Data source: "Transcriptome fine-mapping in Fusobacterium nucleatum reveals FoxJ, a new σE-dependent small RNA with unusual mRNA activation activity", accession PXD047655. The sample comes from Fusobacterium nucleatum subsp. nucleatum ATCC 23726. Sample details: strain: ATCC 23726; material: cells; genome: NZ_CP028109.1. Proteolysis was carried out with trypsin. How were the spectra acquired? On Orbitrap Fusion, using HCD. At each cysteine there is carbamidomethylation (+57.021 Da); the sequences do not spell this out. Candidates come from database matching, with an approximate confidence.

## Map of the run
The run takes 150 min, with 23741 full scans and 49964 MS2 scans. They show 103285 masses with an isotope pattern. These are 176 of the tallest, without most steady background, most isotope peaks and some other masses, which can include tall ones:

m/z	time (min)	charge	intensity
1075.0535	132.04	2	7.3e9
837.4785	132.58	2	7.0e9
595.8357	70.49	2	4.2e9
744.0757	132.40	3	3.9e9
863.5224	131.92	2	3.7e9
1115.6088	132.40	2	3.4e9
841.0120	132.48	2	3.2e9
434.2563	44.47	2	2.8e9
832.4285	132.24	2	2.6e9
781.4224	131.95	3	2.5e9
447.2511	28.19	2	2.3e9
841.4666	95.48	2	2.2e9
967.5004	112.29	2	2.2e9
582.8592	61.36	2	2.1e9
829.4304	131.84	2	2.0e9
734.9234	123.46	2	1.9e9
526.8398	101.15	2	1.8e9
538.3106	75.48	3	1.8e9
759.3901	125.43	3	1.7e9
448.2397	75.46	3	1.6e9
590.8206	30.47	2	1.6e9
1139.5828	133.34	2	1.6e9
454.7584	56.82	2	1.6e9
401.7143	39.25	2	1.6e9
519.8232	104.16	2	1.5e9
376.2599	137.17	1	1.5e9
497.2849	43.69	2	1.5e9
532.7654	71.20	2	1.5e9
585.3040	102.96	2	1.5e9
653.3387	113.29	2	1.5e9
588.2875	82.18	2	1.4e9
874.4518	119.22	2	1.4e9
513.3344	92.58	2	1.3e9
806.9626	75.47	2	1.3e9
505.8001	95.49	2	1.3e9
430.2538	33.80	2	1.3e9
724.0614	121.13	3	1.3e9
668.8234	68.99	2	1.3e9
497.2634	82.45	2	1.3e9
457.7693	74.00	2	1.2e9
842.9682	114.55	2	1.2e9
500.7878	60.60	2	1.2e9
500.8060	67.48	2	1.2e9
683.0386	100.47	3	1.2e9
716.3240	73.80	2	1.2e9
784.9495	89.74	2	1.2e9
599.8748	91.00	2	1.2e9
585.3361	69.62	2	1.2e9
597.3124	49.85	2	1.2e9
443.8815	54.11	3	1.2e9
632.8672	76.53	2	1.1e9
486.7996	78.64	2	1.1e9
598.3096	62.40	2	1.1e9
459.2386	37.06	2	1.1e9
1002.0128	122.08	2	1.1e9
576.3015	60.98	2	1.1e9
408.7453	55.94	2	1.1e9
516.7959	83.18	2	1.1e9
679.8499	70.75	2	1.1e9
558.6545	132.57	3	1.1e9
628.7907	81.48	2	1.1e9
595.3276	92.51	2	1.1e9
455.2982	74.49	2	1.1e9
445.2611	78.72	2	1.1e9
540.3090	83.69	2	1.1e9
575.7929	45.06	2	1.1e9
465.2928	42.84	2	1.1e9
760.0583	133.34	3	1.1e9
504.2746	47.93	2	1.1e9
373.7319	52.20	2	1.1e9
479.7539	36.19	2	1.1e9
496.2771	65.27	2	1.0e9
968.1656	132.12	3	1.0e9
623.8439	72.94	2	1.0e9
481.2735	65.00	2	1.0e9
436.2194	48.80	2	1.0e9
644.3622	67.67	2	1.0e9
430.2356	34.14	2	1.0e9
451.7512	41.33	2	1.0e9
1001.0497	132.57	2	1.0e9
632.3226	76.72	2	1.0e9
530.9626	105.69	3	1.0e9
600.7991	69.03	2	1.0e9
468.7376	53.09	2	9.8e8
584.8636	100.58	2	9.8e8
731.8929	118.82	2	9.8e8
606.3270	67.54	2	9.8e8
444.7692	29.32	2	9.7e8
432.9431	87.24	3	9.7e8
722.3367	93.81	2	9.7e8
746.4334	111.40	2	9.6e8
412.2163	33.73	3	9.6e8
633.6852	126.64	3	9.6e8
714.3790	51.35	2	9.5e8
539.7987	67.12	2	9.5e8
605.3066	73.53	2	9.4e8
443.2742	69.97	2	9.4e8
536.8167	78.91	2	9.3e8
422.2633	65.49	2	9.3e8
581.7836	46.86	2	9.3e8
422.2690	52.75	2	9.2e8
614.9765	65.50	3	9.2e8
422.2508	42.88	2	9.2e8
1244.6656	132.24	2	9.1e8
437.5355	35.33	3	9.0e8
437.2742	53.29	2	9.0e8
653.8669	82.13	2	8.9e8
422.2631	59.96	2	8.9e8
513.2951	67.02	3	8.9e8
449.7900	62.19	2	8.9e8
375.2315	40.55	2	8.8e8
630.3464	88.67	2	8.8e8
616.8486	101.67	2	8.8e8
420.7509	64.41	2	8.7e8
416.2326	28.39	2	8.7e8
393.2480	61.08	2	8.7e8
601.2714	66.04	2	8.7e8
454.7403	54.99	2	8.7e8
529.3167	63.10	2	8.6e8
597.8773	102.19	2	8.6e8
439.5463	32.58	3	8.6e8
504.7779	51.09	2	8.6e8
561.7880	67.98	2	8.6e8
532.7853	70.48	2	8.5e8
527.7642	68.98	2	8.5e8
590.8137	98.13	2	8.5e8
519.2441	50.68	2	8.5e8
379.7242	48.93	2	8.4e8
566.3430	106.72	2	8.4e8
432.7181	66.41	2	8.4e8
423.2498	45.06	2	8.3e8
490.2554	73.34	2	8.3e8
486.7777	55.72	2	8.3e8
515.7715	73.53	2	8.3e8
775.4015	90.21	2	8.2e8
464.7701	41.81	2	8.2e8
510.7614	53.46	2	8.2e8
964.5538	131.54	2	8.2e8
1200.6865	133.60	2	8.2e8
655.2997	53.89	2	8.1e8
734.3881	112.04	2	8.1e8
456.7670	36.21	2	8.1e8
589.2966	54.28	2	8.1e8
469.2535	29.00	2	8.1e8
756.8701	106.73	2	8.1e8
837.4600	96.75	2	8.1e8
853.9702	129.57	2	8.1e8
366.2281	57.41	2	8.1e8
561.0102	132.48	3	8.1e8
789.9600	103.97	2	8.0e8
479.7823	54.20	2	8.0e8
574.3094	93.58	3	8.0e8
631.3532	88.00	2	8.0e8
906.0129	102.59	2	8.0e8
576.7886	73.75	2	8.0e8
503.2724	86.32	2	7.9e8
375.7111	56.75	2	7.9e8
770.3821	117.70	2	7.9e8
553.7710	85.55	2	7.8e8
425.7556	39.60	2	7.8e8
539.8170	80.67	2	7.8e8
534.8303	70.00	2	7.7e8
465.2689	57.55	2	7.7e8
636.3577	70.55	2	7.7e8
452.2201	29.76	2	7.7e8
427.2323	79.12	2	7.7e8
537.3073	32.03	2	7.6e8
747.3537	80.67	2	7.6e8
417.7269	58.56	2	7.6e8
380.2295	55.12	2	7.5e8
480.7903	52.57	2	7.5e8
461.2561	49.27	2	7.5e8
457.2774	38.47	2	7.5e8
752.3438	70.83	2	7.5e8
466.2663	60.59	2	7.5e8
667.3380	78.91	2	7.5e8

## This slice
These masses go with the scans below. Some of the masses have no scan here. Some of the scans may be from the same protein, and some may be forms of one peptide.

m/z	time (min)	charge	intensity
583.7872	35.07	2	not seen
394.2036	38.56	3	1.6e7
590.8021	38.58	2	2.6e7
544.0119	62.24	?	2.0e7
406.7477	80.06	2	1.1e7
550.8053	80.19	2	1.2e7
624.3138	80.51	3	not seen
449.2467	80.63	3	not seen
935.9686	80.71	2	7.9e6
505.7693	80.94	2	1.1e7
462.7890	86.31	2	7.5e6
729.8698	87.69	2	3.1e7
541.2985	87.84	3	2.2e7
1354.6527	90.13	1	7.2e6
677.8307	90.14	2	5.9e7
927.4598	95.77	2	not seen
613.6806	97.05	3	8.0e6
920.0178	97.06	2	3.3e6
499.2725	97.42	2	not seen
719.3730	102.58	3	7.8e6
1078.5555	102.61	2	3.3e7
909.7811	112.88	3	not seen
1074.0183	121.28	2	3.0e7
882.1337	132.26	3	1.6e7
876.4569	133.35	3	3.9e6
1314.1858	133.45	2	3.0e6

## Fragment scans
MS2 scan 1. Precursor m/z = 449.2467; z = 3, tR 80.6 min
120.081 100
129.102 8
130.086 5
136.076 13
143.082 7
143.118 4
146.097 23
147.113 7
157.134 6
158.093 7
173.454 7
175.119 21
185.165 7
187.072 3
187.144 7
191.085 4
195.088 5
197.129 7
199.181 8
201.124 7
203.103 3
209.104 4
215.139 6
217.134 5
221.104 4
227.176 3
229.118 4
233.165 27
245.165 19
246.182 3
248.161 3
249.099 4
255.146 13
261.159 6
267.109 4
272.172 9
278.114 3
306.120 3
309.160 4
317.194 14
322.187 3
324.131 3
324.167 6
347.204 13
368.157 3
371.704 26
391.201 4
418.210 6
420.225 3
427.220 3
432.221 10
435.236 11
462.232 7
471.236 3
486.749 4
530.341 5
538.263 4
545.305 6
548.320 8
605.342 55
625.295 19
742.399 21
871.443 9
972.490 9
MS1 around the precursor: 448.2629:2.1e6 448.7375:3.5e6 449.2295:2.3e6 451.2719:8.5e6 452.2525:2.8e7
Interpreted peaks: 120.081 -> imm F | 605.342 -> y5+ | 233.165 -> a2+ | 371.704 -> y6++ | 742.399 -> y6+ | 175.119 -> y1+ | 136.076 -> imm Y | 255.146 -> y2-NH3+ | 435.236 -> y3+ | 272.172 -> y2+ | 972.490 -> y8+ | 871.443 -> y7+ | 199.181 -> int. LL-CO | 548.320 -> y4+ | 187.144 -> int. LT-CO | 158.093 -> y1-NH3+ | 197.129 -> int. LT-H2O | 215.139 -> int. LT | 261.159 -> b2+ | 418.210 -> y3-NH3+ | 195.088 -> int. HG | 267.109 -> int. EH | 249.099 -> int. EH-H2O | 486.749 -> y8++ | 306.120 -> int. EHG-H2O | 427.220 -> y7-H2O++ | 471.236 -> int. HGIY | 227.176 -> int. LL | 324.131 -> int. EHG | 368.157 -> int. TEH
Match: FLLTEHGIYPR [almost certain]
From: Glycosyltransferase, group 1 family protein (HMPREF0397_0702, D5RBW7)

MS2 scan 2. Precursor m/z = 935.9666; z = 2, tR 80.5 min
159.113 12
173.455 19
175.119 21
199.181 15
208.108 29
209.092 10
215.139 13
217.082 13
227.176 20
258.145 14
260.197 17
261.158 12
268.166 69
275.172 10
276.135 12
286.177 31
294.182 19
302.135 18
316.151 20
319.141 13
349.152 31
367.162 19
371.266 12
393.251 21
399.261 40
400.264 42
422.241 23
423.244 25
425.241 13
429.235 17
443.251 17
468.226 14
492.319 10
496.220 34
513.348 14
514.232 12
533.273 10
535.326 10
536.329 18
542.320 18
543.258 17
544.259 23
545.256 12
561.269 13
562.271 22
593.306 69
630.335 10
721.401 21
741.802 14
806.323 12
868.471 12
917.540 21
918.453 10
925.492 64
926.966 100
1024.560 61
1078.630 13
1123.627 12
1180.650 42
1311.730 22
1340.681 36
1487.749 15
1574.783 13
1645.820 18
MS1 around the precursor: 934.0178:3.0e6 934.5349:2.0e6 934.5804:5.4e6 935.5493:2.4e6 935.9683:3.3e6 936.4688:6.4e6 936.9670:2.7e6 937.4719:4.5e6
Interpreted peaks: 926.966 -> precursor-H2O++ | 593.306 -> y5+ | 925.492 -> y8+ | 1024.560 -> y9+ | 1180.650 -> y11+ | 1340.681 -> y12+ | 208.108 -> b2-H2O+ | 721.401 -> y6+ | 175.119 -> y1+ | 367.162 -> b4-NH3+ | 1645.820 -> y15+ | 1487.749 -> y13+ | 1574.783 -> y14+ | 514.232 -> b5-NH3+ | 868.471 -> y7+ | 1123.627 -> y10+ | 209.092 -> b2-NH3+
Match: QPASFCGVVGFKPTYGR [almost certain]
From: Glutamyl-tRNA(Gln) amidotransferase subunit A (gatA, Q8R679)

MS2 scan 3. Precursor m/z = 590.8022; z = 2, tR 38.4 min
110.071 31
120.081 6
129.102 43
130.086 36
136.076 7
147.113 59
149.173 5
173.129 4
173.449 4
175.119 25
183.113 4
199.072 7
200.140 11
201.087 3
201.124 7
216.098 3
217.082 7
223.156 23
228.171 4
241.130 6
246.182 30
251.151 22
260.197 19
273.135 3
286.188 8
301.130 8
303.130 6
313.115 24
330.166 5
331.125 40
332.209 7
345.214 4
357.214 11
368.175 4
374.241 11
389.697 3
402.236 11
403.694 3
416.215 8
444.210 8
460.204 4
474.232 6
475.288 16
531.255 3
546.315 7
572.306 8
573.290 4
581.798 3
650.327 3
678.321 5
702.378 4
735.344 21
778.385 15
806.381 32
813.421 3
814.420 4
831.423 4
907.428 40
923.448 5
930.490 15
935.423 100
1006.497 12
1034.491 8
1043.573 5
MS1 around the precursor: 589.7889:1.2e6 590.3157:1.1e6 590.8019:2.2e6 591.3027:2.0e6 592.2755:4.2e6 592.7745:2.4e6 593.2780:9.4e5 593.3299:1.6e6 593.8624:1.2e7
Interpreted peaks: 935.423 -> b9+ | 147.113 -> y1+ | 129.102 -> y1-H2O+ | 907.428 -> a9+ | 130.086 -> y1-NH3+ | 806.381 -> b8+ | 246.182 -> y2+ | 735.344 -> b7+ | 778.385 -> a8+ | 1006.497 -> a10+ | 357.214 -> y3-H2O+ | 1034.491 -> b10+ | 474.232 -> b4+ | 120.081 -> imm F | 241.130 -> b2-NH3+ | 923.448 -> y9+ | 678.321 -> b6+ | 368.175 -> b7++ | 228.171 -> y2-H2O+ | 403.694 -> b8++ | 581.798 -> precursor-H2O++ | 531.255 -> b5+ | 650.327 -> a6+
Match: TRSEGFGAEVK [almost certain]
From: Glutamyl-tRNA(Gln) amidotransferase subunit A (gatA, Q8R679)

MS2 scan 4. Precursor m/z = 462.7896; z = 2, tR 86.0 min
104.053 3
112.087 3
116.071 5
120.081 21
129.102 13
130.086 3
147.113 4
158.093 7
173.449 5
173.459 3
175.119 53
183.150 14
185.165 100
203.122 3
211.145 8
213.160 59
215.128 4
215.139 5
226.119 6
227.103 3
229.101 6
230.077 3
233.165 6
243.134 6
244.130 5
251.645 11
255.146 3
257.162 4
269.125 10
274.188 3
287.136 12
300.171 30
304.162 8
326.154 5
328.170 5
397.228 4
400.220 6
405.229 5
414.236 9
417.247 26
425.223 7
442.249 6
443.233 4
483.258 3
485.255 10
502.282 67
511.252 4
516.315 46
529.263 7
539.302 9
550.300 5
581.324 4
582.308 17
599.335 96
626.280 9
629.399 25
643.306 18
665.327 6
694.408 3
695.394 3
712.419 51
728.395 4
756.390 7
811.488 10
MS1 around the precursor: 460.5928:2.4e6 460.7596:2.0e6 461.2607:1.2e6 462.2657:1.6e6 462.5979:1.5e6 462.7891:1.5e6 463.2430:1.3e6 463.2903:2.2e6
Interpreted peaks: 185.165 -> a2+ | 599.335 -> y5+ | 502.282 -> y4+ | 213.160 -> b2+ | 175.119 -> y1+ | 712.419 -> y6+ | 300.171 -> y5++ | 582.308 -> y5-NH3+ | 183.150 -> int. LP-CO | 251.645 -> y4++ | 485.255 -> y4-NH3+ | 811.488 -> y7+ | 211.145 -> int. LP | 158.093 -> y1-NH3+ | 425.223 -> int. PPMV | 243.134 -> y4-NH3++ | 229.101 -> int. PM | 328.170 -> int. PMV | 326.154 -> int. PPM | 405.229 -> y3+ | 257.162 -> y2-NH3+ | 112.087 -> imm R-NH3 | 104.053 -> imm M | 274.188 -> y2+ | 695.394 -> y6-NH3+
Match: IVLPPMVR [almost certain]
From: Putative NADH oxidase (HMPREF0397_0612, D5RBM7)

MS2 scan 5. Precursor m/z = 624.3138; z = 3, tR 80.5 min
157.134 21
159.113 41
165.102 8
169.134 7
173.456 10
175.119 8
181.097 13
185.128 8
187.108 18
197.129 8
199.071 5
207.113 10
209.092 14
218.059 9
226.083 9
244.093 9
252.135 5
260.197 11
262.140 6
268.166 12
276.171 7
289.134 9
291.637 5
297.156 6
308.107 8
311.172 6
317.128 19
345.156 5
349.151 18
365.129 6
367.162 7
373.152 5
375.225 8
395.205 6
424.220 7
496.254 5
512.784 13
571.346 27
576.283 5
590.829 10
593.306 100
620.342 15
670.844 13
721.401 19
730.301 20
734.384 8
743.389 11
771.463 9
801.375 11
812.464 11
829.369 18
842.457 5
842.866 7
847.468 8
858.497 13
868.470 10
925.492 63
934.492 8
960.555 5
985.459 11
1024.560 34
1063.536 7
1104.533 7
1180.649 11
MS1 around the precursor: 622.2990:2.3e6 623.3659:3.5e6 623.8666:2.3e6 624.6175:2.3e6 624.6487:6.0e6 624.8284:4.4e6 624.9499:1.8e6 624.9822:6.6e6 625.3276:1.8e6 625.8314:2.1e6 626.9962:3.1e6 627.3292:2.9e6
Same neutral mass as scan 2, in a different charge state and at about the same time. Shared peaks include that scan's y1+, y5+, y6+, y7+, y8+, y9+ and y11+.
Interpreted peaks: 593.306 -> y5+ | 925.492 -> y8+ | 1024.560 -> y9+ | 730.301 -> b7-H2O+ | 721.401 -> y6+ | 317.128 -> int. CGV | 829.369 -> b8-H2O+ | 209.092 -> b2-NH3+ | 512.784 -> y9++ | 670.844 -> y12++ | 1180.649 -> y11+ | 985.459 -> b10-H2O+ | 868.470 -> y7+ | 590.829 -> y11++ | 218.059 -> int. CG | 175.119 -> y1+ | 308.107 -> int. FC | 276.171 -> int. FK | 367.162 -> b4-NH3+ | 297.156 -> b3+ | 365.129 -> int. FCG | 395.205 -> y3+ | 576.283 -> y5-NH3+ | 496.254 -> y4+
Match: QPASFCGVVGFKPTYGR [almost certain]
From: Glutamyl-tRNA(Gln) amidotransferase subunit A (gatA, Q8R679)
Probably co-isolated: ENFSSLPVIDK/2 at m/z 624.83, with 244.093 -> b2+ | 262.140 -> y2+ | 375.225 -> y3+ | 571.346 -> y5+ | 771.463 -> y7+ | 858.497 -> y8+

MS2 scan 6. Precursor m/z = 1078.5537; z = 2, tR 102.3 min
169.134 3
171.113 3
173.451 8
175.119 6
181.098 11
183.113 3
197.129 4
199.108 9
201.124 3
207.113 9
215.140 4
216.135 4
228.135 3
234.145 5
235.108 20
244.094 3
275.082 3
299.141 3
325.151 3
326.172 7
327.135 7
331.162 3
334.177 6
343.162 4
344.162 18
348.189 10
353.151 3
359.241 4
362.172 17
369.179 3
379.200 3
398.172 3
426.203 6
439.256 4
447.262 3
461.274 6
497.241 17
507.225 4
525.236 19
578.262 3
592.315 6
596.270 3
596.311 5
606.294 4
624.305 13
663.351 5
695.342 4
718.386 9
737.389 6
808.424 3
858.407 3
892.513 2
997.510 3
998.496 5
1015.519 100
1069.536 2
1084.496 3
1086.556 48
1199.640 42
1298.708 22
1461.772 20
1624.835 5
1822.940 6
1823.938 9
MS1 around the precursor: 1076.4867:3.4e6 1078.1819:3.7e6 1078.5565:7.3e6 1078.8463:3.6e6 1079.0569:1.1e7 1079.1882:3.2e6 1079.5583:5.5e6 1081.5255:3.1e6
Interpreted peaks: 1015.519 -> y10+ | 1086.556 -> y11+ | 1199.640 -> y12+ | 1298.708 -> y13+ | 1461.772 -> y14+ | 235.108 -> b2+ | 525.236 -> int. PTYY | 344.162 -> int. PTY-H2O | 362.172 -> int. PTY | 624.305 -> int. PTYYV | 181.098 -> int. PT-H2O | 199.108 -> int. PT | 1823.938 -> y17+ isotope | 207.113 -> a2+ | 718.386 -> y7+ | 327.135 -> int. YY | 175.119 -> y1+ | 334.177 -> b3+ | 737.389 -> int. PTYYVL | 1822.940 -> y17+ | 426.203 -> int. YYV | 1624.835 -> y15+ | 998.496 -> y10-NH3+ | 197.129 -> int. VP | 695.342 -> b6+ | 359.241 -> y3+ | 171.113 -> int. AV | 299.141 -> int. YY-CO | 369.179 -> int. APAE | 997.510 -> y10-H2O+ | 858.407 -> b7+ | 228.135 -> int. NL | 447.262 -> int. YVLA | 169.134 -> int. VP-CO
Match: YAVPTYYVLAPAEASSNLAR [almost certain]
From: Glutamyl-tRNA(Gln) amidotransferase subunit A (gatA, Q8R679)
Probably co-isolated: ELKPVEITVATNENFGDYQCNFAMINSK/3 at m/z 1078.18, with 234.145 -> y2+ | 348.189 -> y3+ | 461.274 -> y4+ | 592.315 -> y5+ | 663.351 -> y6+ | 1084.496 -> y9+

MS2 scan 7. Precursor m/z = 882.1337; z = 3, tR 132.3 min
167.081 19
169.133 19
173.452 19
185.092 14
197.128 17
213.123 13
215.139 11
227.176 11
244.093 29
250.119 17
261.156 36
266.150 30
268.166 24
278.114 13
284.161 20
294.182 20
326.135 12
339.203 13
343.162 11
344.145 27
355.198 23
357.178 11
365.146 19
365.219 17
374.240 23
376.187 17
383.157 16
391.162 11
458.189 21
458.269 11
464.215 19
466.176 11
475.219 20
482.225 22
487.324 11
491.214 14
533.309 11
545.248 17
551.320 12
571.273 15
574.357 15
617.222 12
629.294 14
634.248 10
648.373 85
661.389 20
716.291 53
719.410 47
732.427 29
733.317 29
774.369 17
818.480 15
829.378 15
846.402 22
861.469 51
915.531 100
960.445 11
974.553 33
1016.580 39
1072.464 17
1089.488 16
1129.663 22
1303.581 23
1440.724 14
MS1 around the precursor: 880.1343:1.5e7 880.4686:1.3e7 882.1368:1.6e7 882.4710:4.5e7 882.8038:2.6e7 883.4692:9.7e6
Interpreted peaks: 915.531 -> y9+ | 648.373 -> y6+ | 716.291 -> b6-NH3+ | 719.410 -> y7+ | 1016.580 -> y10+ | 266.150 -> int. PSV-H2O | 244.093 -> b2+ | 733.317 -> b6+ | 344.145 -> int. EVD | 268.166 -> int. PVA | 1303.581 -> b11+ | 355.198 -> int. VAPS | 1129.663 -> y11+ | 846.402 -> b7+ | 458.189 -> int. NEVD | 284.161 -> int. PSV | 294.182 -> y2+ | 169.133 -> int. PV-CO | 167.081 -> int. PS-H2O | 1072.464 -> b9-NH3+ | 197.128 -> int. PV | 365.219 -> y3+ | 1089.488 -> b9+ | 829.378 -> b7-NH3+ | 818.480 -> y8+ | 185.092 -> int. PS | 551.320 -> y5+ | 617.222 -> b5-NH3+ | 326.135 -> int. EVD-H2O | 458.269 -> y9++ | 391.162 -> b3+ | 215.139 -> int. LT | 343.162 -> int. ENV | 533.309 -> y5-H2O+ | 227.176 -> int. IL | 357.178 -> int. LNE | 960.445 -> b8+ | 634.248 -> b5+
Match: QDFENVLNEVDVILTPVAPSVAFK [almost certain]
From: Glutamyl-tRNA(Gln) amidotransferase subunit A (gatA, Q8R679)

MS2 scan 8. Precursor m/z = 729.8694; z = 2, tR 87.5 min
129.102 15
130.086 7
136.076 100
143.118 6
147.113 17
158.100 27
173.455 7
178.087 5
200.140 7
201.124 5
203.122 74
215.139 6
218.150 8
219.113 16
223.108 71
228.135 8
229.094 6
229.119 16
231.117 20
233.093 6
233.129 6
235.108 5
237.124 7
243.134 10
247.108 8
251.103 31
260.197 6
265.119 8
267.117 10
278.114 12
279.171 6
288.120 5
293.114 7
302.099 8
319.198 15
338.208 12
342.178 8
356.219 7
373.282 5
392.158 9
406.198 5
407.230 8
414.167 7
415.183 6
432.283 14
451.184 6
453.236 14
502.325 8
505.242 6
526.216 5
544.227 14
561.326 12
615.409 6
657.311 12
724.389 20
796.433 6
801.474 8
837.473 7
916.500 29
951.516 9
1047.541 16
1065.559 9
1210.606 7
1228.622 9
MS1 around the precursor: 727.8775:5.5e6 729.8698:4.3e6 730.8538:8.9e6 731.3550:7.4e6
Interpreted peaks: 136.076 -> imm Y | 203.122 -> a2+ | 231.117 -> b2+ | 724.389 -> y6+ | 147.113 -> y1+ | 1047.541 -> y9-H2O+ | 129.102 -> y1-H2O+ | 319.198 -> y3+ | 432.283 -> y4+ | 278.114 -> int. YN | 561.326 -> y5+ | 243.134 -> int. EL | 1228.622 -> y10+ | 1065.559 -> y9+ | 392.158 -> int. YNN | 951.516 -> y8+ | 218.150 -> y2+ | 265.119 -> int. YE-CO | 342.178 -> int. NNL | 228.135 -> int. NL | 200.140 -> y2-H2O+ | 293.114 -> int. YE | 130.086 -> y1-NH3+ | 837.473 -> y7+ | 1210.606 -> y10-H2O+ | 505.242 -> int. YNNL | 215.139 -> int. LT | 229.094 -> int. NN | 406.198 -> int. LYE | 201.124 -> y2-NH3+
Match: MVYNNLYELTAK [almost certain]
From: Glutamyl-tRNA(Gln) amidotransferase subunit A (gatA, Q8R679)

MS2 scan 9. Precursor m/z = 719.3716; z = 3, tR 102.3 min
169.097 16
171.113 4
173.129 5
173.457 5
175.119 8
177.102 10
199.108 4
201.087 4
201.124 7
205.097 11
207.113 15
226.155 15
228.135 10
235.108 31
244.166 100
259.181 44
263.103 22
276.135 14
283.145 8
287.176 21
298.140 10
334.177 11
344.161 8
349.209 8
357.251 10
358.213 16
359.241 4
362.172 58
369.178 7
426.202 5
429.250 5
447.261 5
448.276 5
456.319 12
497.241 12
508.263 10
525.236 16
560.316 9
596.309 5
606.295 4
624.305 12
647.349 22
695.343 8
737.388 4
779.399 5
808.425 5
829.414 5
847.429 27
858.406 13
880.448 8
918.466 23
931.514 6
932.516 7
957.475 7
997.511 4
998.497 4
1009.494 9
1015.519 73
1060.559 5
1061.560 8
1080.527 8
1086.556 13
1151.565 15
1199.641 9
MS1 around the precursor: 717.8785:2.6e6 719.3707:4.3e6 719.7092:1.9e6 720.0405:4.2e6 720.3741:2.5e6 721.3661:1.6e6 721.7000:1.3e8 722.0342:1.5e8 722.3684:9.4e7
The same neutral mass as scan 6, at another charge and at about the same time. The peaks in common include that scan's b3+, b6+, b7+, y1+, y3+, y10+, y11+ and y12+.
Interpreted peaks: 1015.519 -> y10+ | 362.172 -> int. PTY | 235.108 -> b2+ | 847.429 -> y8+ | 918.466 -> y9+ | 647.349 -> y6+ | 525.236 -> int. PTYY | 207.113 -> a2+ | 858.406 -> b7+ | 1086.556 -> y11+ | 624.305 -> int. PTYYV | 334.177 -> b3+ | 508.263 -> y10++ | 298.140 -> int. PAE | 1199.641 -> y12+ | 560.316 -> y5+ | 695.343 -> b6+ | 175.119 -> y1+ | 344.161 -> int. PTY-H2O | 369.178 -> int. APAE | 957.475 -> b8+ | 829.414 -> y8-H2O+ | 426.202 -> int. YYV | 447.261 -> int. YVLA | 737.388 -> int. PTYYVL | 998.497 -> y10-NH3+ | 359.241 -> y3+ | 997.511 -> y10-H2O+
Match: YAVPTYYVLAPAEASSNLAR [almost certain]
From: Glutamyl-tRNA(Gln) amidotransferase subunit A (gatA, Q8R679)

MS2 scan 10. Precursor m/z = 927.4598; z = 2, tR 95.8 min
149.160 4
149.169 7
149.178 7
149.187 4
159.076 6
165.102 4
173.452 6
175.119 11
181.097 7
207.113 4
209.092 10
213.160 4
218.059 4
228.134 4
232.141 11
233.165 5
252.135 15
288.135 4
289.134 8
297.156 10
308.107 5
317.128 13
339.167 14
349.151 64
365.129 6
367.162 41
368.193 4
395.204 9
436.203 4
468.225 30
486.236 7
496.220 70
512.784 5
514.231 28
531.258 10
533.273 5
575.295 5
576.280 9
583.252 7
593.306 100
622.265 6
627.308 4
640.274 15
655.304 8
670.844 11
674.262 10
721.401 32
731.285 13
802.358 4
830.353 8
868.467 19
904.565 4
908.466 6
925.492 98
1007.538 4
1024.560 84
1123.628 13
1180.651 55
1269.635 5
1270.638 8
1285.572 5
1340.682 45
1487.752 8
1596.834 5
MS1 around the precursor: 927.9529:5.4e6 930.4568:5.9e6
Relative to scan 2, this peptide measures about 17.01 Da lighter. Shared peaks include that scan's y6+, y7+, y8+, y9+, y10+, y11+, y12+ and y13+.
Interpreted peaks: 593.306 -> y5+ | 925.492 -> y8+ | 1024.560 -> y9+ | 496.220 -> b5-H2O+ | 349.151 -> b4-H2O+ | 1180.651 -> y11+ | 1340.682 -> y12+ | 367.162 -> b4+ | 721.401 -> y6+ | 514.231 -> b5+ | 868.467 -> y7+ | 252.135 -> a3+ | 339.167 -> a4+ | 1123.628 -> y10+ | 317.128 -> int. CGV | 731.285 -> b7+ | 175.119 -> y1+ | 670.844 -> y12++ | 232.141 -> y2+ | 209.092 -> b2+ | 674.262 -> b6+ | 576.280 -> y5-NH3+ | 395.204 -> y3+ | 830.353 -> b8+ | 1487.752 -> y13+ | 486.236 -> a5+ | 181.097 -> a2+ | 908.466 -> y8-NH3+ | 365.129 -> int. FCG | 159.076 -> int. AS | 308.107 -> int. FC | 575.295 -> y5-H2O+ | 512.784 -> y9++ | 218.059 -> int. CG | 802.358 -> a8+ | 1007.538 -> y9-NH3+
Match: [-17.0265]-QPASFCGVVGFKPTYGR [highly likely]
From: Glutamyl-tRNA(Gln) amidotransferase subunit A (gatA, Q8R679)

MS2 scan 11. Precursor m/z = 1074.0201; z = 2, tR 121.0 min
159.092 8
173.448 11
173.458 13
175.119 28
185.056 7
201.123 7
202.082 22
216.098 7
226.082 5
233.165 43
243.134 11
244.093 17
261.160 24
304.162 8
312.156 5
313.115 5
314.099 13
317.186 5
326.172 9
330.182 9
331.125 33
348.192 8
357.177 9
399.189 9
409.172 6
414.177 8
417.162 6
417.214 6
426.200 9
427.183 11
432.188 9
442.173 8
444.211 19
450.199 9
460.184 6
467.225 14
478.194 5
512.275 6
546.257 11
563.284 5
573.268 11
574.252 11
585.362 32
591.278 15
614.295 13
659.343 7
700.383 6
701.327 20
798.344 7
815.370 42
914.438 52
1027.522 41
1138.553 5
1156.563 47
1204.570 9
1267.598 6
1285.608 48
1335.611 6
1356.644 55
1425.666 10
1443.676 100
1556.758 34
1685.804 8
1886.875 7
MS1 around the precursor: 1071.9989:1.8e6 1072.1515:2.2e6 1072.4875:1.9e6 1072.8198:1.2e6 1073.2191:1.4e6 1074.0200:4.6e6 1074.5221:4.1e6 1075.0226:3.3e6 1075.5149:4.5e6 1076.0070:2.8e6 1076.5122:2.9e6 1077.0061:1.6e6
Interpreted peaks: 1443.676 -> y12+ | 1356.644 -> y11+ | 914.438 -> y7+ | 1285.608 -> y10+ | 1156.563 -> y9+ | 233.165 -> a2+ | 815.370 -> y6+ | 1027.522 -> y8+ | 1556.758 -> y13+ | 331.125 -> int. SNE | 175.119 -> y1+ | 261.160 -> b2+ | 202.082 -> int. SN | 701.327 -> y5+ | 444.211 -> int. LSNE | 244.093 -> int. NE | 591.278 -> b5+ | 467.225 -> y3+ | 614.295 -> y4+ | 574.252 -> b5-NH3+ | 243.134 -> int. EL | 573.268 -> b5-H2O+ | 1425.666 -> y12-H2O+ | 330.182 -> b3-H2O+ | 450.199 -> y3-NH3+ | 357.177 -> int. NEL | 304.162 -> y2+ | 348.192 -> b3+ | 1685.804 -> y14+ | 201.123 -> int. LS | 798.344 -> y6-NH3+ | 1886.875 -> y16+ | 216.098 -> int. NE-CO | 1267.598 -> y10-H2O+ | 417.162 -> int. SAEE | 313.115 -> int. SNE-H2O | 563.284 -> a5+ | 226.082 -> int. NE-H2O | 1138.553 -> y9-H2O+
Match: FLSNELSAEEIVNSFYER [almost certain]
From: Glutamyl-tRNA(Gln) amidotransferase subunit A (gatA, Q8R679)

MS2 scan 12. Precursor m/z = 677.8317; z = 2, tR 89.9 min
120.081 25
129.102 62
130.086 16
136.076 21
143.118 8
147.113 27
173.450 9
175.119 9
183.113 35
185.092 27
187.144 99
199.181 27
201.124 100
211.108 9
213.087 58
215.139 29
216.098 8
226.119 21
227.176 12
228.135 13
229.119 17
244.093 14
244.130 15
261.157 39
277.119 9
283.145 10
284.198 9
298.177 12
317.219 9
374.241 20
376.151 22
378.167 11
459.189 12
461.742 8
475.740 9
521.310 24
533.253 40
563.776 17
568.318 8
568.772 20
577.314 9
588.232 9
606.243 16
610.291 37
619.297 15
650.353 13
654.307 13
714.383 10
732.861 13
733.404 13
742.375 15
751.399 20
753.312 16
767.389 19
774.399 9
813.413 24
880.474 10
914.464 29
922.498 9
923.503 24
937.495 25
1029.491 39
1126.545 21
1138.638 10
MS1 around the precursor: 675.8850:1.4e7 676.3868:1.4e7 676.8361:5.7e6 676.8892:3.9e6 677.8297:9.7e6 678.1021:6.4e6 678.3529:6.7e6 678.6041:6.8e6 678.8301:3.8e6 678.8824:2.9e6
Interpreted peaks: 201.124 -> a2+ | 129.102 -> y1-H2O+ | 261.157 -> y2+ | 1029.491 -> y8+ | 914.464 -> y7+ | 147.113 -> y1+ | 120.081 -> imm F | 521.310 -> y4+ | 376.151 -> int. PDY | 1126.545 -> y9+ | 136.076 -> imm Y | 374.241 -> y3+ | 751.399 -> y6+ | 229.119 -> b2+ | 563.776 -> y9++ | 753.312 -> int. PDYTEF | 130.086 -> y1-NH3+ | 606.243 -> int. PDYTE | 244.130 -> y2-NH3+ | 650.353 -> y5+ | 298.177 -> a3+ | 378.167 -> int. TEF | 211.108 -> b2-H2O+
Match: EVPDYTEFLNK [almost certain]
From: Glutamyl-tRNA(Gln) amidotransferase subunit A (gatA, Q8R679)

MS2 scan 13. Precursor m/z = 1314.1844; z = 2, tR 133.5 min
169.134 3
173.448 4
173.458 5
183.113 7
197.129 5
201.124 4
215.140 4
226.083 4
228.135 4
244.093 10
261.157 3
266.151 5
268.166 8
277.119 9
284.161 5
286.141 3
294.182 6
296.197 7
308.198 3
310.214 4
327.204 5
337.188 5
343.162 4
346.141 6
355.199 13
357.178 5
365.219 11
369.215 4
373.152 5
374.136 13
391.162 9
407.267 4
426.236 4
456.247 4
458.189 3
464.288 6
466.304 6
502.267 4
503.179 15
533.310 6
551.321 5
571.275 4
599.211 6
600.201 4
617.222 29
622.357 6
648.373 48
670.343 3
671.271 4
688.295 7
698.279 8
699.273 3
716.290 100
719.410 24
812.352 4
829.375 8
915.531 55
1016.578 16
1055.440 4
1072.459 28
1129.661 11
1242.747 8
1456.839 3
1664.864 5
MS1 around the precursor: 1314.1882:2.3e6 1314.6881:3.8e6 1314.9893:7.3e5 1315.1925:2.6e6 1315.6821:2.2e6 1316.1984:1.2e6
Compared with scan 7, the neutral mass is about 17.03 Da lighter. Shared peaks include scan 7's y2+, y3+, y5+, y6+, y7+, y9+, y10+ and y11+. Shifted by that mass: scan 7's b3+ to 374.136, b5+ to 617.222, b6+ to 716.290, b7+ to 829.375, b9+ to 1072.459.
Interpreted peaks: 716.290 -> b6+ | 915.531 -> y9+ | 648.373 -> y6+ | 617.222 -> b5+ | 1072.459 -> b9+ | 719.410 -> y7+ | 1016.578 -> y10+ | 503.179 -> b4+ | 374.136 -> b3+ | 355.199 -> int. VAPS | 1129.661 -> y11+ | 365.219 -> y3+ | 244.093 -> int. EN | 391.162 -> int. FEN | 277.119 -> int. FE | 698.279 -> b6-H2O+ | 829.375 -> b7+ | 1242.747 -> y12+ | 268.166 -> int. PVA | 688.295 -> a6+ | 294.182 -> y2+ | 533.310 -> y5-H2O+ | 346.141 -> a3+ | 464.288 -> y4+ | 599.211 -> b5-H2O+ | 327.204 -> int. NVL | 284.161 -> int. PSV | 551.321 -> y5+ | 197.129 -> int. PV | 266.151 -> int. PSV-H2O | 357.178 -> int. LNE | 373.152 -> int. FEN-H2O | 226.083 -> int. EN-H2O | 502.267 -> int. PSVAF | 456.247 -> int. ENVL | 343.162 -> int. ENV | 369.215 -> int. TPVA | 215.140 -> int. LT | 812.352 -> b7-NH3+ | 228.135 -> int. LN | 1055.440 -> b9-NH3+ | 458.189 -> int. NEVD | 169.134 -> int. PV-CO | 1456.839 -> y14+
Match: [-17.0265]-QDFENVLNEVDVILTPVAPSVAFK [almost certain]
From: Glutamyl-tRNA(Gln) amidotransferase subunit A (gatA, Q8R679)

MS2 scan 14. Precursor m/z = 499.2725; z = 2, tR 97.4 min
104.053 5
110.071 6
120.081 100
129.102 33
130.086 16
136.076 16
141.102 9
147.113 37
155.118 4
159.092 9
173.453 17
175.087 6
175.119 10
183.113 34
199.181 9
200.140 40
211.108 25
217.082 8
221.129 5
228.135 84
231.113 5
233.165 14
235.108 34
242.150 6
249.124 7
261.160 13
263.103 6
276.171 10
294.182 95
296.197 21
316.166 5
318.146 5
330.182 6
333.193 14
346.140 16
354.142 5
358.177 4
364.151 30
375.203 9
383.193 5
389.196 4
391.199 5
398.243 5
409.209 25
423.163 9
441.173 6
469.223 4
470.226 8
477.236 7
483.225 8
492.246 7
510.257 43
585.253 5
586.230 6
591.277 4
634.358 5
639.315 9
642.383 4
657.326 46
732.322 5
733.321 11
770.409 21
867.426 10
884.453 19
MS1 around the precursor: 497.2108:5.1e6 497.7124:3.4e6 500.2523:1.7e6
Interpreted peaks: 120.081 -> imm F | 294.182 -> y2+ | 228.135 -> b2+ | 657.326 -> y5+ | 510.257 -> y4+ | 200.140 -> a2+ | 147.113 -> y1+ | 235.108 -> int. DF-CO | 129.102 -> y1-H2O+ | 364.151 -> int. FTD | 409.209 -> y3+ | 211.108 -> b2-NH3+ | 770.409 -> y6+ | 884.453 -> y7+ | 130.086 -> y1-NH3+ | 346.140 -> int. FTD-H2O | 233.165 -> int. IF-CO | 261.160 -> int. IF | 276.171 -> y2-H2O+ | 867.426 -> y7-NH3+ | 375.203 -> int. NIF | 639.315 -> y5-H2O+ | 217.082 -> int. TD | 249.124 -> int. FT | 492.246 -> y4-H2O+ | 477.236 -> int. IFTD | 263.103 -> int. DF | 231.113 -> int. FT-H2O | 221.129 -> int. FT-CO | 391.199 -> y3-H2O+
Match: INIFTDFK [almost certain]
From: Putative NADH oxidase (HMPREF0397_0612, D5RBM7)

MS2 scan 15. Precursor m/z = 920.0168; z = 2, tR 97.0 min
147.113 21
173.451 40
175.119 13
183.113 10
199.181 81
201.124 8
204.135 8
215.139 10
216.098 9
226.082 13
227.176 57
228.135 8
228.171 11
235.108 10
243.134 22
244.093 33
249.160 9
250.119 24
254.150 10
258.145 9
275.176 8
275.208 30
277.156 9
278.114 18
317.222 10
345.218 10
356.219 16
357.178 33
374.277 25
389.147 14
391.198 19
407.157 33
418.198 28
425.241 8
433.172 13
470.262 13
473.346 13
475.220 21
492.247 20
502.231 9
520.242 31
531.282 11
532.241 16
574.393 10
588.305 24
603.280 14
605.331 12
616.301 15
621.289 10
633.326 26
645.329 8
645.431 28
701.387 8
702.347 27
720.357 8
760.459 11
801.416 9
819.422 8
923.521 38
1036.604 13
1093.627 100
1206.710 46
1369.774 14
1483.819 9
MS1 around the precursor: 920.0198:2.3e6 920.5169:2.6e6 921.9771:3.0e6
Interpreted peaks: 1093.627 -> y10+ | 199.181 -> a2+ | 227.176 -> b2+ | 1206.710 -> y11+ | 923.521 -> y8+ | 244.093 -> int. EN | 357.178 -> int. LEN | 407.157 -> int. ENY | 520.242 -> int. LENY | 275.208 -> y2+ | 645.431 -> y6+ | 633.326 -> b5+ | 374.277 -> y3+ | 250.119 -> int. NY-CO | 243.134 -> int. LE | 147.113 -> y1+ | 391.198 -> int. NYI | 278.114 -> int. NY | 356.219 -> b3+ | 616.301 -> b5-NH3+ | 389.147 -> int. ENY-H2O | 1369.774 -> y12+ | 1036.604 -> y9+ | 226.082 -> int. EN-H2O | 473.346 -> y4+ | 470.262 -> b4+ | 605.331 -> a5+ | 228.171 -> int. VK | 760.459 -> y7+ | 183.113 -> int. TV-H2O | 574.393 -> y5+ | 215.139 -> int. LE-CO | 277.156 -> int. YI | 216.098 -> int. EN-CO | 1483.819 -> y13+ | 249.160 -> int. YI-CO | 201.124 -> int. TV
Match: ILENYIGIYDATVVKK [almost certain]
From: Glutamyl-tRNA(Gln) amidotransferase subunit A (gatA, Q8R679)

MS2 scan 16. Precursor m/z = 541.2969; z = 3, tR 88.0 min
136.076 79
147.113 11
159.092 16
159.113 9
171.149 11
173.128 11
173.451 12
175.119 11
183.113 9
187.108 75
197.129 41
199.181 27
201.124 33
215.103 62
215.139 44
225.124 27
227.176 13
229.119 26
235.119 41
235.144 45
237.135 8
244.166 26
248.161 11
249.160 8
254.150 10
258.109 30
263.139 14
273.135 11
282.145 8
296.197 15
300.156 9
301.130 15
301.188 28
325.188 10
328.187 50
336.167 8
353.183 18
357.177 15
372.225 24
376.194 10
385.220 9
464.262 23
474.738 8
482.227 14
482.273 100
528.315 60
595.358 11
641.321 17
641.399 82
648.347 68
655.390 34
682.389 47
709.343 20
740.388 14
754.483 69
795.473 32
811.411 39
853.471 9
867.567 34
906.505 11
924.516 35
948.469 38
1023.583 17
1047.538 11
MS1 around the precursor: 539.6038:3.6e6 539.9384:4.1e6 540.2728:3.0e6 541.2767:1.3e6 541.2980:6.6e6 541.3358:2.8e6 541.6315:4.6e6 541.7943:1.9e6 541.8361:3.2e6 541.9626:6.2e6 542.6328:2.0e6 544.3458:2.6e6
Interpreted peaks: 482.273 -> y4+ | 328.187 -> int. EVV | 682.389 -> y6+ | 215.139 -> a2+ | 924.516 -> y8+ | 795.473 -> y7+ | 258.109 -> int. GAE | 225.124 -> b2-H2O+ | 464.262 -> y4-H2O+ | 353.183 -> b4-H2O+ | 1023.583 -> y9+ | 357.177 -> int. GAEV | 482.227 -> b5-H2O+ | 147.113 -> y1+ | 248.161 -> y2+ | 595.358 -> y5+ | 906.505 -> y8-H2O+ | 385.220 -> y3+ | 300.156 -> b3+ | 282.145 -> b3-H2O+ | 336.167 -> int. PHT
Match: ELGAEVVEISLPHTK [almost certain]
From: Glutamyl-tRNA(Gln) amidotransferase subunit A (gatA, Q8R679)
Probably co-isolated: VYLSLVHYPVYNR/3 at m/z 541.63, with 175.119 -> y1+ | 263.139 -> b2+ | 648.347 -> y5+ | 811.411 -> y6+ | 948.469 -> y7+ | 1047.538 -> y8+

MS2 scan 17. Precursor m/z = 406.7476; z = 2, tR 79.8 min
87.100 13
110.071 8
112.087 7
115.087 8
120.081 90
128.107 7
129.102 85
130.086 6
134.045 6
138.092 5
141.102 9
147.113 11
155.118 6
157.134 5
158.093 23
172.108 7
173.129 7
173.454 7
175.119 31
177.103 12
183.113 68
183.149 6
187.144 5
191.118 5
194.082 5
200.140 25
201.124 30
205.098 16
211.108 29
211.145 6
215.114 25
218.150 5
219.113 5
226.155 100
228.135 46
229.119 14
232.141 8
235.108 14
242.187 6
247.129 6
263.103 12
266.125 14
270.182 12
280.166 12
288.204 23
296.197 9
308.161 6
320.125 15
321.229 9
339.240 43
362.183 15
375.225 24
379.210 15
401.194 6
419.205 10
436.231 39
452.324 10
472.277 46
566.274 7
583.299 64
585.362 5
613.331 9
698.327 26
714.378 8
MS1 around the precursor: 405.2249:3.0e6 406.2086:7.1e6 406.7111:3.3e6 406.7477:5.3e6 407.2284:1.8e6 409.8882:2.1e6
Interpreted peaks: 228.135 -> b2+ | 472.277 -> y4+ | 211.108 -> b2-NH3+ | 200.140 -> a2+ | 375.225 -> y3+ | 229.119 -> y2-H2O+ | 134.045 -> y1+ | 247.129 -> y2+ | 585.362 -> y5+
Match: LNLPKLD [highly likely]; else NIIPLDK [less likely]
Another sequence also explains some of the peaks.
From: Glutamyl-tRNA(Gln) amidotransferase subunit A (gatA, Q8R679)
Probably co-isolated: IDFGFGR/2 at m/z 406.21, with 175.119 -> y1+ | 232.141 -> y2+ | 379.210 -> y3+ | 436.231 -> y4+ | 583.299 -> y5+ | 698.327 -> y6+

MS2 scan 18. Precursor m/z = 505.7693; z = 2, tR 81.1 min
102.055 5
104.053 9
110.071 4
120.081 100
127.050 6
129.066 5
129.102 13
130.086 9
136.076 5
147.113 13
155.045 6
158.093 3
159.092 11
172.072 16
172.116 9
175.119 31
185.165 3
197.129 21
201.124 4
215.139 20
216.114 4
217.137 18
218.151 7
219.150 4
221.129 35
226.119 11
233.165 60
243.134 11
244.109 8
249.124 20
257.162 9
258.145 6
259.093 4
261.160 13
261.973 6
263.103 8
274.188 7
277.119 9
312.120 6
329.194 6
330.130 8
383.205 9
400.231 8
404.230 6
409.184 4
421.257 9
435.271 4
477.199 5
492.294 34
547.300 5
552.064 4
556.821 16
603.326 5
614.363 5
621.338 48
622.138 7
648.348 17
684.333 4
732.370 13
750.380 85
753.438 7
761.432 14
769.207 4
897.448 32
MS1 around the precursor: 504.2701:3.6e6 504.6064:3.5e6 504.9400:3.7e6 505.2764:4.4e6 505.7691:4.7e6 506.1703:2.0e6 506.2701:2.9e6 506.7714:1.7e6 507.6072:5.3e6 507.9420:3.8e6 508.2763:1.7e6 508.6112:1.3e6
Interpreted peaks: 120.081 -> imm F | 750.380 -> y6+ | 233.165 -> a2+ | 621.338 -> y5+ | 492.294 -> y4+ | 897.448 -> y7+ | 175.119 -> y1+ | 249.124 -> int. FE-CO | 732.370 -> y6-H2O+ | 261.160 -> b2+ | 421.257 -> y3+ | 277.119 -> int. FE | 257.162 -> y2-NH3+ | 330.130 -> int. EEA | 274.188 -> y2+ | 404.230 -> y3-NH3+ | 312.120 -> int. EEA-H2O | 102.055 -> imm E | 477.199 -> int. FEEA | 603.326 -> y5-H2O+ | 259.093 -> int. EE | 158.093 -> y1-NH3+
Match: LFEEAFVR [almost certain]
From: Putative NADH oxidase (HMPREF0397_0612, D5RBM7)

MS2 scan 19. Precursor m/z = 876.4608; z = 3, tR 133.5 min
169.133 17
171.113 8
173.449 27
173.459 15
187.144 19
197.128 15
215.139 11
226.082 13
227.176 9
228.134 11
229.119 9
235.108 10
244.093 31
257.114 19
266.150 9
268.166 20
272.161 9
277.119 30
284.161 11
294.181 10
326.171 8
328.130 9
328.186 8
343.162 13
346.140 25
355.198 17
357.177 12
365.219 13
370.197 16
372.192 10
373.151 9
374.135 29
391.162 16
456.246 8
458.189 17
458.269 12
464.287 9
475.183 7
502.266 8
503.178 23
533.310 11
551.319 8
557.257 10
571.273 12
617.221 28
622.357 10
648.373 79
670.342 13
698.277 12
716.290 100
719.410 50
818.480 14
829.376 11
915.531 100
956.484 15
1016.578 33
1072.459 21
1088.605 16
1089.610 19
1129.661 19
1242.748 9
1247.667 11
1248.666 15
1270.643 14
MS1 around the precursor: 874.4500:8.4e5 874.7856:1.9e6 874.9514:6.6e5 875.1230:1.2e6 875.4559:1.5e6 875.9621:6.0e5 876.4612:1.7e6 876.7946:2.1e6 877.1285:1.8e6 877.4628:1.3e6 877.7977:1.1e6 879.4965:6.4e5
The same neutral mass as scan 13, in a different charge state and at about the same time. Recurring here: that scan's y4+, y5+, y6+, y7+, y9+, y10+, y11+ and y12+.
Interpreted peaks: 915.531 -> y9+ | 716.290 -> b6+ | 648.373 -> y6+ | 719.410 -> y7+ | 1016.578 -> y10+ | 244.093 -> int. EN | 277.119 -> int. FE | 374.135 -> b3+ | 617.221 -> b5+ | 346.140 -> a3+ | 503.178 -> b4+ | 1072.459 -> b9+ | 268.166 -> int. PVA | 1129.661 -> y11+ | 187.144 -> int. LT-CO | 355.198 -> int. VAPS | 458.189 -> int. NEVD | 169.133 -> int. PV-CO | 391.162 -> int. FEN | 197.128 -> int. PV | 818.480 -> y8+ | 365.219 -> y3+ | 343.162 -> int. ENV | 226.082 -> int. EN-H2O | 458.269 -> y9++ | 357.177 -> int. LNE | 698.277 -> b6-H2O+ | 284.161 -> int. PSV | 215.139 -> int. LT | 533.310 -> y5-H2O+ | 228.134 -> int. LN | 829.376 -> b7+ | 294.181 -> y2+ | 373.151 -> int. FEN-H2O | 1242.748 -> y12+ | 229.119 -> int. EV | 266.150 -> int. PSV-H2O | 464.287 -> y4+ | 227.176 -> int. IL | 551.319 -> y5+ | 456.246 -> int. ENVL | 502.266 -> int. PSVAF | 328.186 -> int. DVI | 171.113 -> int. VA | 475.183 -> a4+
Match: [-17.0265]-QDFENVLNEVDVILTPVAPSVAFK [almost certain]
From: Glutamyl-tRNA(Gln) amidotransferase subunit A (gatA, Q8R679)

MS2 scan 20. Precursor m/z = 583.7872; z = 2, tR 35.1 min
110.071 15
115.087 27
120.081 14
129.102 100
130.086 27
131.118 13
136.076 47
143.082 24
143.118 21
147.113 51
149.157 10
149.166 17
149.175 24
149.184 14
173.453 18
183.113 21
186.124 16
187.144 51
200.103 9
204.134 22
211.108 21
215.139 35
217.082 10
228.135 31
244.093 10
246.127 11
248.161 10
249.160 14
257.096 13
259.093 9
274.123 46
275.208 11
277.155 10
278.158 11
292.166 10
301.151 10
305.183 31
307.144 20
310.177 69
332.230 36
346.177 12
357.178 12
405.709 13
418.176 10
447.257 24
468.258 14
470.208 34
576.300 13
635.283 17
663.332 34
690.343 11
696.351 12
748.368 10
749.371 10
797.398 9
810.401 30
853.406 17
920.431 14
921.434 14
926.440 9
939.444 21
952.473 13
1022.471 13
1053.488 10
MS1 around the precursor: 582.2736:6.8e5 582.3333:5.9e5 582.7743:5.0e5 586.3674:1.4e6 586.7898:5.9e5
Interpreted peaks: 129.102 -> y1-H2O+ | 147.113 -> y1+ | 332.230 -> y3+ | 663.332 -> y6+ | 228.135 -> b2+ | 810.401 -> y7+ | 130.086 -> y1-NH3+ | 447.257 -> y4+ | 939.444 -> y8+ | 211.108 -> b2-NH3+ | 921.434 -> y8-H2O+ | 120.081 -> imm F | 576.300 -> y5+ | 357.178 -> b3+ | 275.208 -> y2+ | 1053.488 -> y9+ | 301.151 -> int. N[+0.9840]GK
Match: LNEFSEN[+0.9840]GKK [almost certain]
From: Glycosyltransferase, group 1 family protein (HMPREF0397_0702, D5RBW7)

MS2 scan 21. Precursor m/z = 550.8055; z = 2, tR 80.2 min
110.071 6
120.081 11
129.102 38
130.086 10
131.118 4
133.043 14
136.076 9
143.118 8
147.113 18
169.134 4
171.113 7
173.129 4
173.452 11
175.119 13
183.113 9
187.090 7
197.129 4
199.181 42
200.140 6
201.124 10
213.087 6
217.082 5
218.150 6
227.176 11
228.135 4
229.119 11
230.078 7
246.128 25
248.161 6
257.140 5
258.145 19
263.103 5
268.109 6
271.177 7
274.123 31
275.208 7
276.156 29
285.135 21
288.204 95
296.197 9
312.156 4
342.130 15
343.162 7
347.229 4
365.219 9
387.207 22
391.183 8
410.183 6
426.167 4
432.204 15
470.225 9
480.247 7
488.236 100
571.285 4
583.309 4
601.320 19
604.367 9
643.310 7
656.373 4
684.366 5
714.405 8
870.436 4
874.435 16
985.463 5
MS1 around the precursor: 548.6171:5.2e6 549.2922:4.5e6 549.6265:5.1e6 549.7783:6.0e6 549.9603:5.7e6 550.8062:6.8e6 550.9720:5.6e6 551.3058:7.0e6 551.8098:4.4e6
Interpreted peaks: 488.236 -> y4+ | 199.181 -> a2+ | 129.102 -> y1-H2O+ | 276.156 -> y2+ | 387.207 -> b3+ | 601.320 -> y5+ | 258.145 -> y2-H2O+ | 147.113 -> y1+ | 874.435 -> y7+ | 342.130 -> int. PDE | 133.043 -> imm C(cam) | 227.176 -> b2+ | 130.086 -> y1-NH3+ | 470.225 -> y4-H2O+ | 714.405 -> y6+ | 391.183 -> y3+ | 583.309 -> y5-H2O+
Match: ILCIIPDEK [almost certain]
From: Glycosyltransferase, group 1 family protein (HMPREF0397_0702, D5RBW7)

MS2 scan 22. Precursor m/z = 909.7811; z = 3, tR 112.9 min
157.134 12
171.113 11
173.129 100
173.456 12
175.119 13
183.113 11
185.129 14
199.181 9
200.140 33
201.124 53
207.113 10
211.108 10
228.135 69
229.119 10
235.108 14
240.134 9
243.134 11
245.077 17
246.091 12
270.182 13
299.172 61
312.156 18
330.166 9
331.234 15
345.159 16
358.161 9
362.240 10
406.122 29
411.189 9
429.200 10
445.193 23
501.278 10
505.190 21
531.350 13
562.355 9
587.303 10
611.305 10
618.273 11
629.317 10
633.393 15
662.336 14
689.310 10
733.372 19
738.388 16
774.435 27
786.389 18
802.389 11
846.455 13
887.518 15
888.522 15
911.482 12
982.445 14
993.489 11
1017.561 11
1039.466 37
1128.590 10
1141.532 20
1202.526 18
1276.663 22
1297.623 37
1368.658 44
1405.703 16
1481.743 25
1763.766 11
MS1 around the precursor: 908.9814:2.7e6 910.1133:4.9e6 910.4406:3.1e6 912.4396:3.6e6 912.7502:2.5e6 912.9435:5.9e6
Interpreted peaks: 173.129 -> a2+ | 201.124 -> b2+ | 1368.658 -> y13+ | 1297.623 -> y12+ | 406.122 -> int. CMN | 1481.743 -> y14+ | 445.193 -> b4+ | 505.190 -> int. CMNV | 1141.532 -> y10+ | 312.156 -> b3-H2O+ | 345.159 -> int. AIC | 633.393 -> y6+ | 911.482 -> y8+ | 183.113 -> b2-H2O+ | 429.200 -> int. EDIA | 362.240 -> y3+ | 629.317 -> b6+ | 611.305 -> b6-H2O+ | 358.161 -> int. EDI | 330.166 -> b3+ | 562.355 -> y5+
Match: TVEDIAICMNVIAGVDDYDATVSKK [almost certain]
From: Glutamyl-tRNA(Gln) amidotransferase subunit A (gatA, Q8R679)
Probably co-isolated: NLALEMQEIGADSIAIK/2 at m/z 908.48, with 228.135 -> b2+ | 299.172 -> b3+ | 331.234 -> y3+ | 531.350 -> y5+ | 774.435 -> y8+ | 887.518 -> y9+

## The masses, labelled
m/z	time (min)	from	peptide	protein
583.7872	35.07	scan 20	LNEFSEN[+0.9840]GKK	Glycosyltransferase, group 1 family protein (D5RBW7)
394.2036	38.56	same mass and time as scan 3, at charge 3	TRSEGFGAEVK	gatA
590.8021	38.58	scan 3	TRSEGFGAEVK	gatA
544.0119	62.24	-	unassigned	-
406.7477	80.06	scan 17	LNLPKLD	gatA
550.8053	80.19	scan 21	ILCIIPDEK	Glycosyltransferase, group 1 family protein (D5RBW7)
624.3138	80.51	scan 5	QPASFCGVVGFKPTYGR	gatA
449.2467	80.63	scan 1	FLLTEHGIYPR	Glycosyltransferase, group 1 family protein (D5RBW7)
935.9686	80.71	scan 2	QPASFCGVVGFKPTYGR	gatA
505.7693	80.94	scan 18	LFEEAFVR	Putative NADH oxidase (D5RBM7)
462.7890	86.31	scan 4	IVLPPMVR	Putative NADH oxidase (D5RBM7)
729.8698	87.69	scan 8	MVYNNLYELTAK	gatA
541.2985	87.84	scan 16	ELGAEVVEISLPHTK	gatA
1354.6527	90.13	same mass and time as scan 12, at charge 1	EVPDYTEFLNK	gatA
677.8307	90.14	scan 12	EVPDYTEFLNK	gatA
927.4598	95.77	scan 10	[-17.0265]-QPASFCGVVGFKPTYGR	gatA
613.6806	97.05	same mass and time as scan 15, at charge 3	ILENYIGIYDATVVKK	gatA
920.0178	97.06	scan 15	ILENYIGIYDATVVKK	gatA
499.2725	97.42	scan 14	INIFTDFK	Putative NADH oxidase (D5RBM7)
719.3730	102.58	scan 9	YAVPTYYVLAPAEASSNLAR	gatA
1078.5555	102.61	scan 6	YAVPTYYVLAPAEASSNLAR	gatA
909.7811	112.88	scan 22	TVEDIAICMNVIAGVDDYDATVSKK	gatA
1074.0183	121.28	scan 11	FLSNELSAEEIVNSFYER	gatA
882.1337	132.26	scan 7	QDFENVLNEVDVILTPVAPSVAFK	gatA
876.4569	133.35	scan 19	[-17.0265]-QDFENVLNEVDVILTPVAPSVAFK	gatA
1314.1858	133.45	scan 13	[-17.0265]-QDFENVLNEVDVILTPVAPSVAFK	gatA

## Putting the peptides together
- Scans 1, 20 and 21: 3 peptides of Glycosyltransferase, group 1 family protein (HMPREF0397_0702, D5RBW7). These scans cover residues 37-45, 198-208 and 440-449 of its 473 residues.
- Scans 2, 3, 5, 6, 7, 8, 9, 10, 11, 12, 13, 15, 16, 17, 19 and 22: 11 peptides of Glutamyl-tRNA(Gln) amidotransferase subunit A (gatA, Q8R679). These scans cover residues 1-12, 18-35, 98-113, 184-200, 222-257, 292-326, 349-359, 390-413 and 481-487 of its 487 residues.
- Scans 4, 14 and 18: 3 peptides of Putative NADH oxidase (HMPREF0397_0612, D5RBM7). These scans cover residues 4-11, 21-28 and 127-134 of its 314 residues.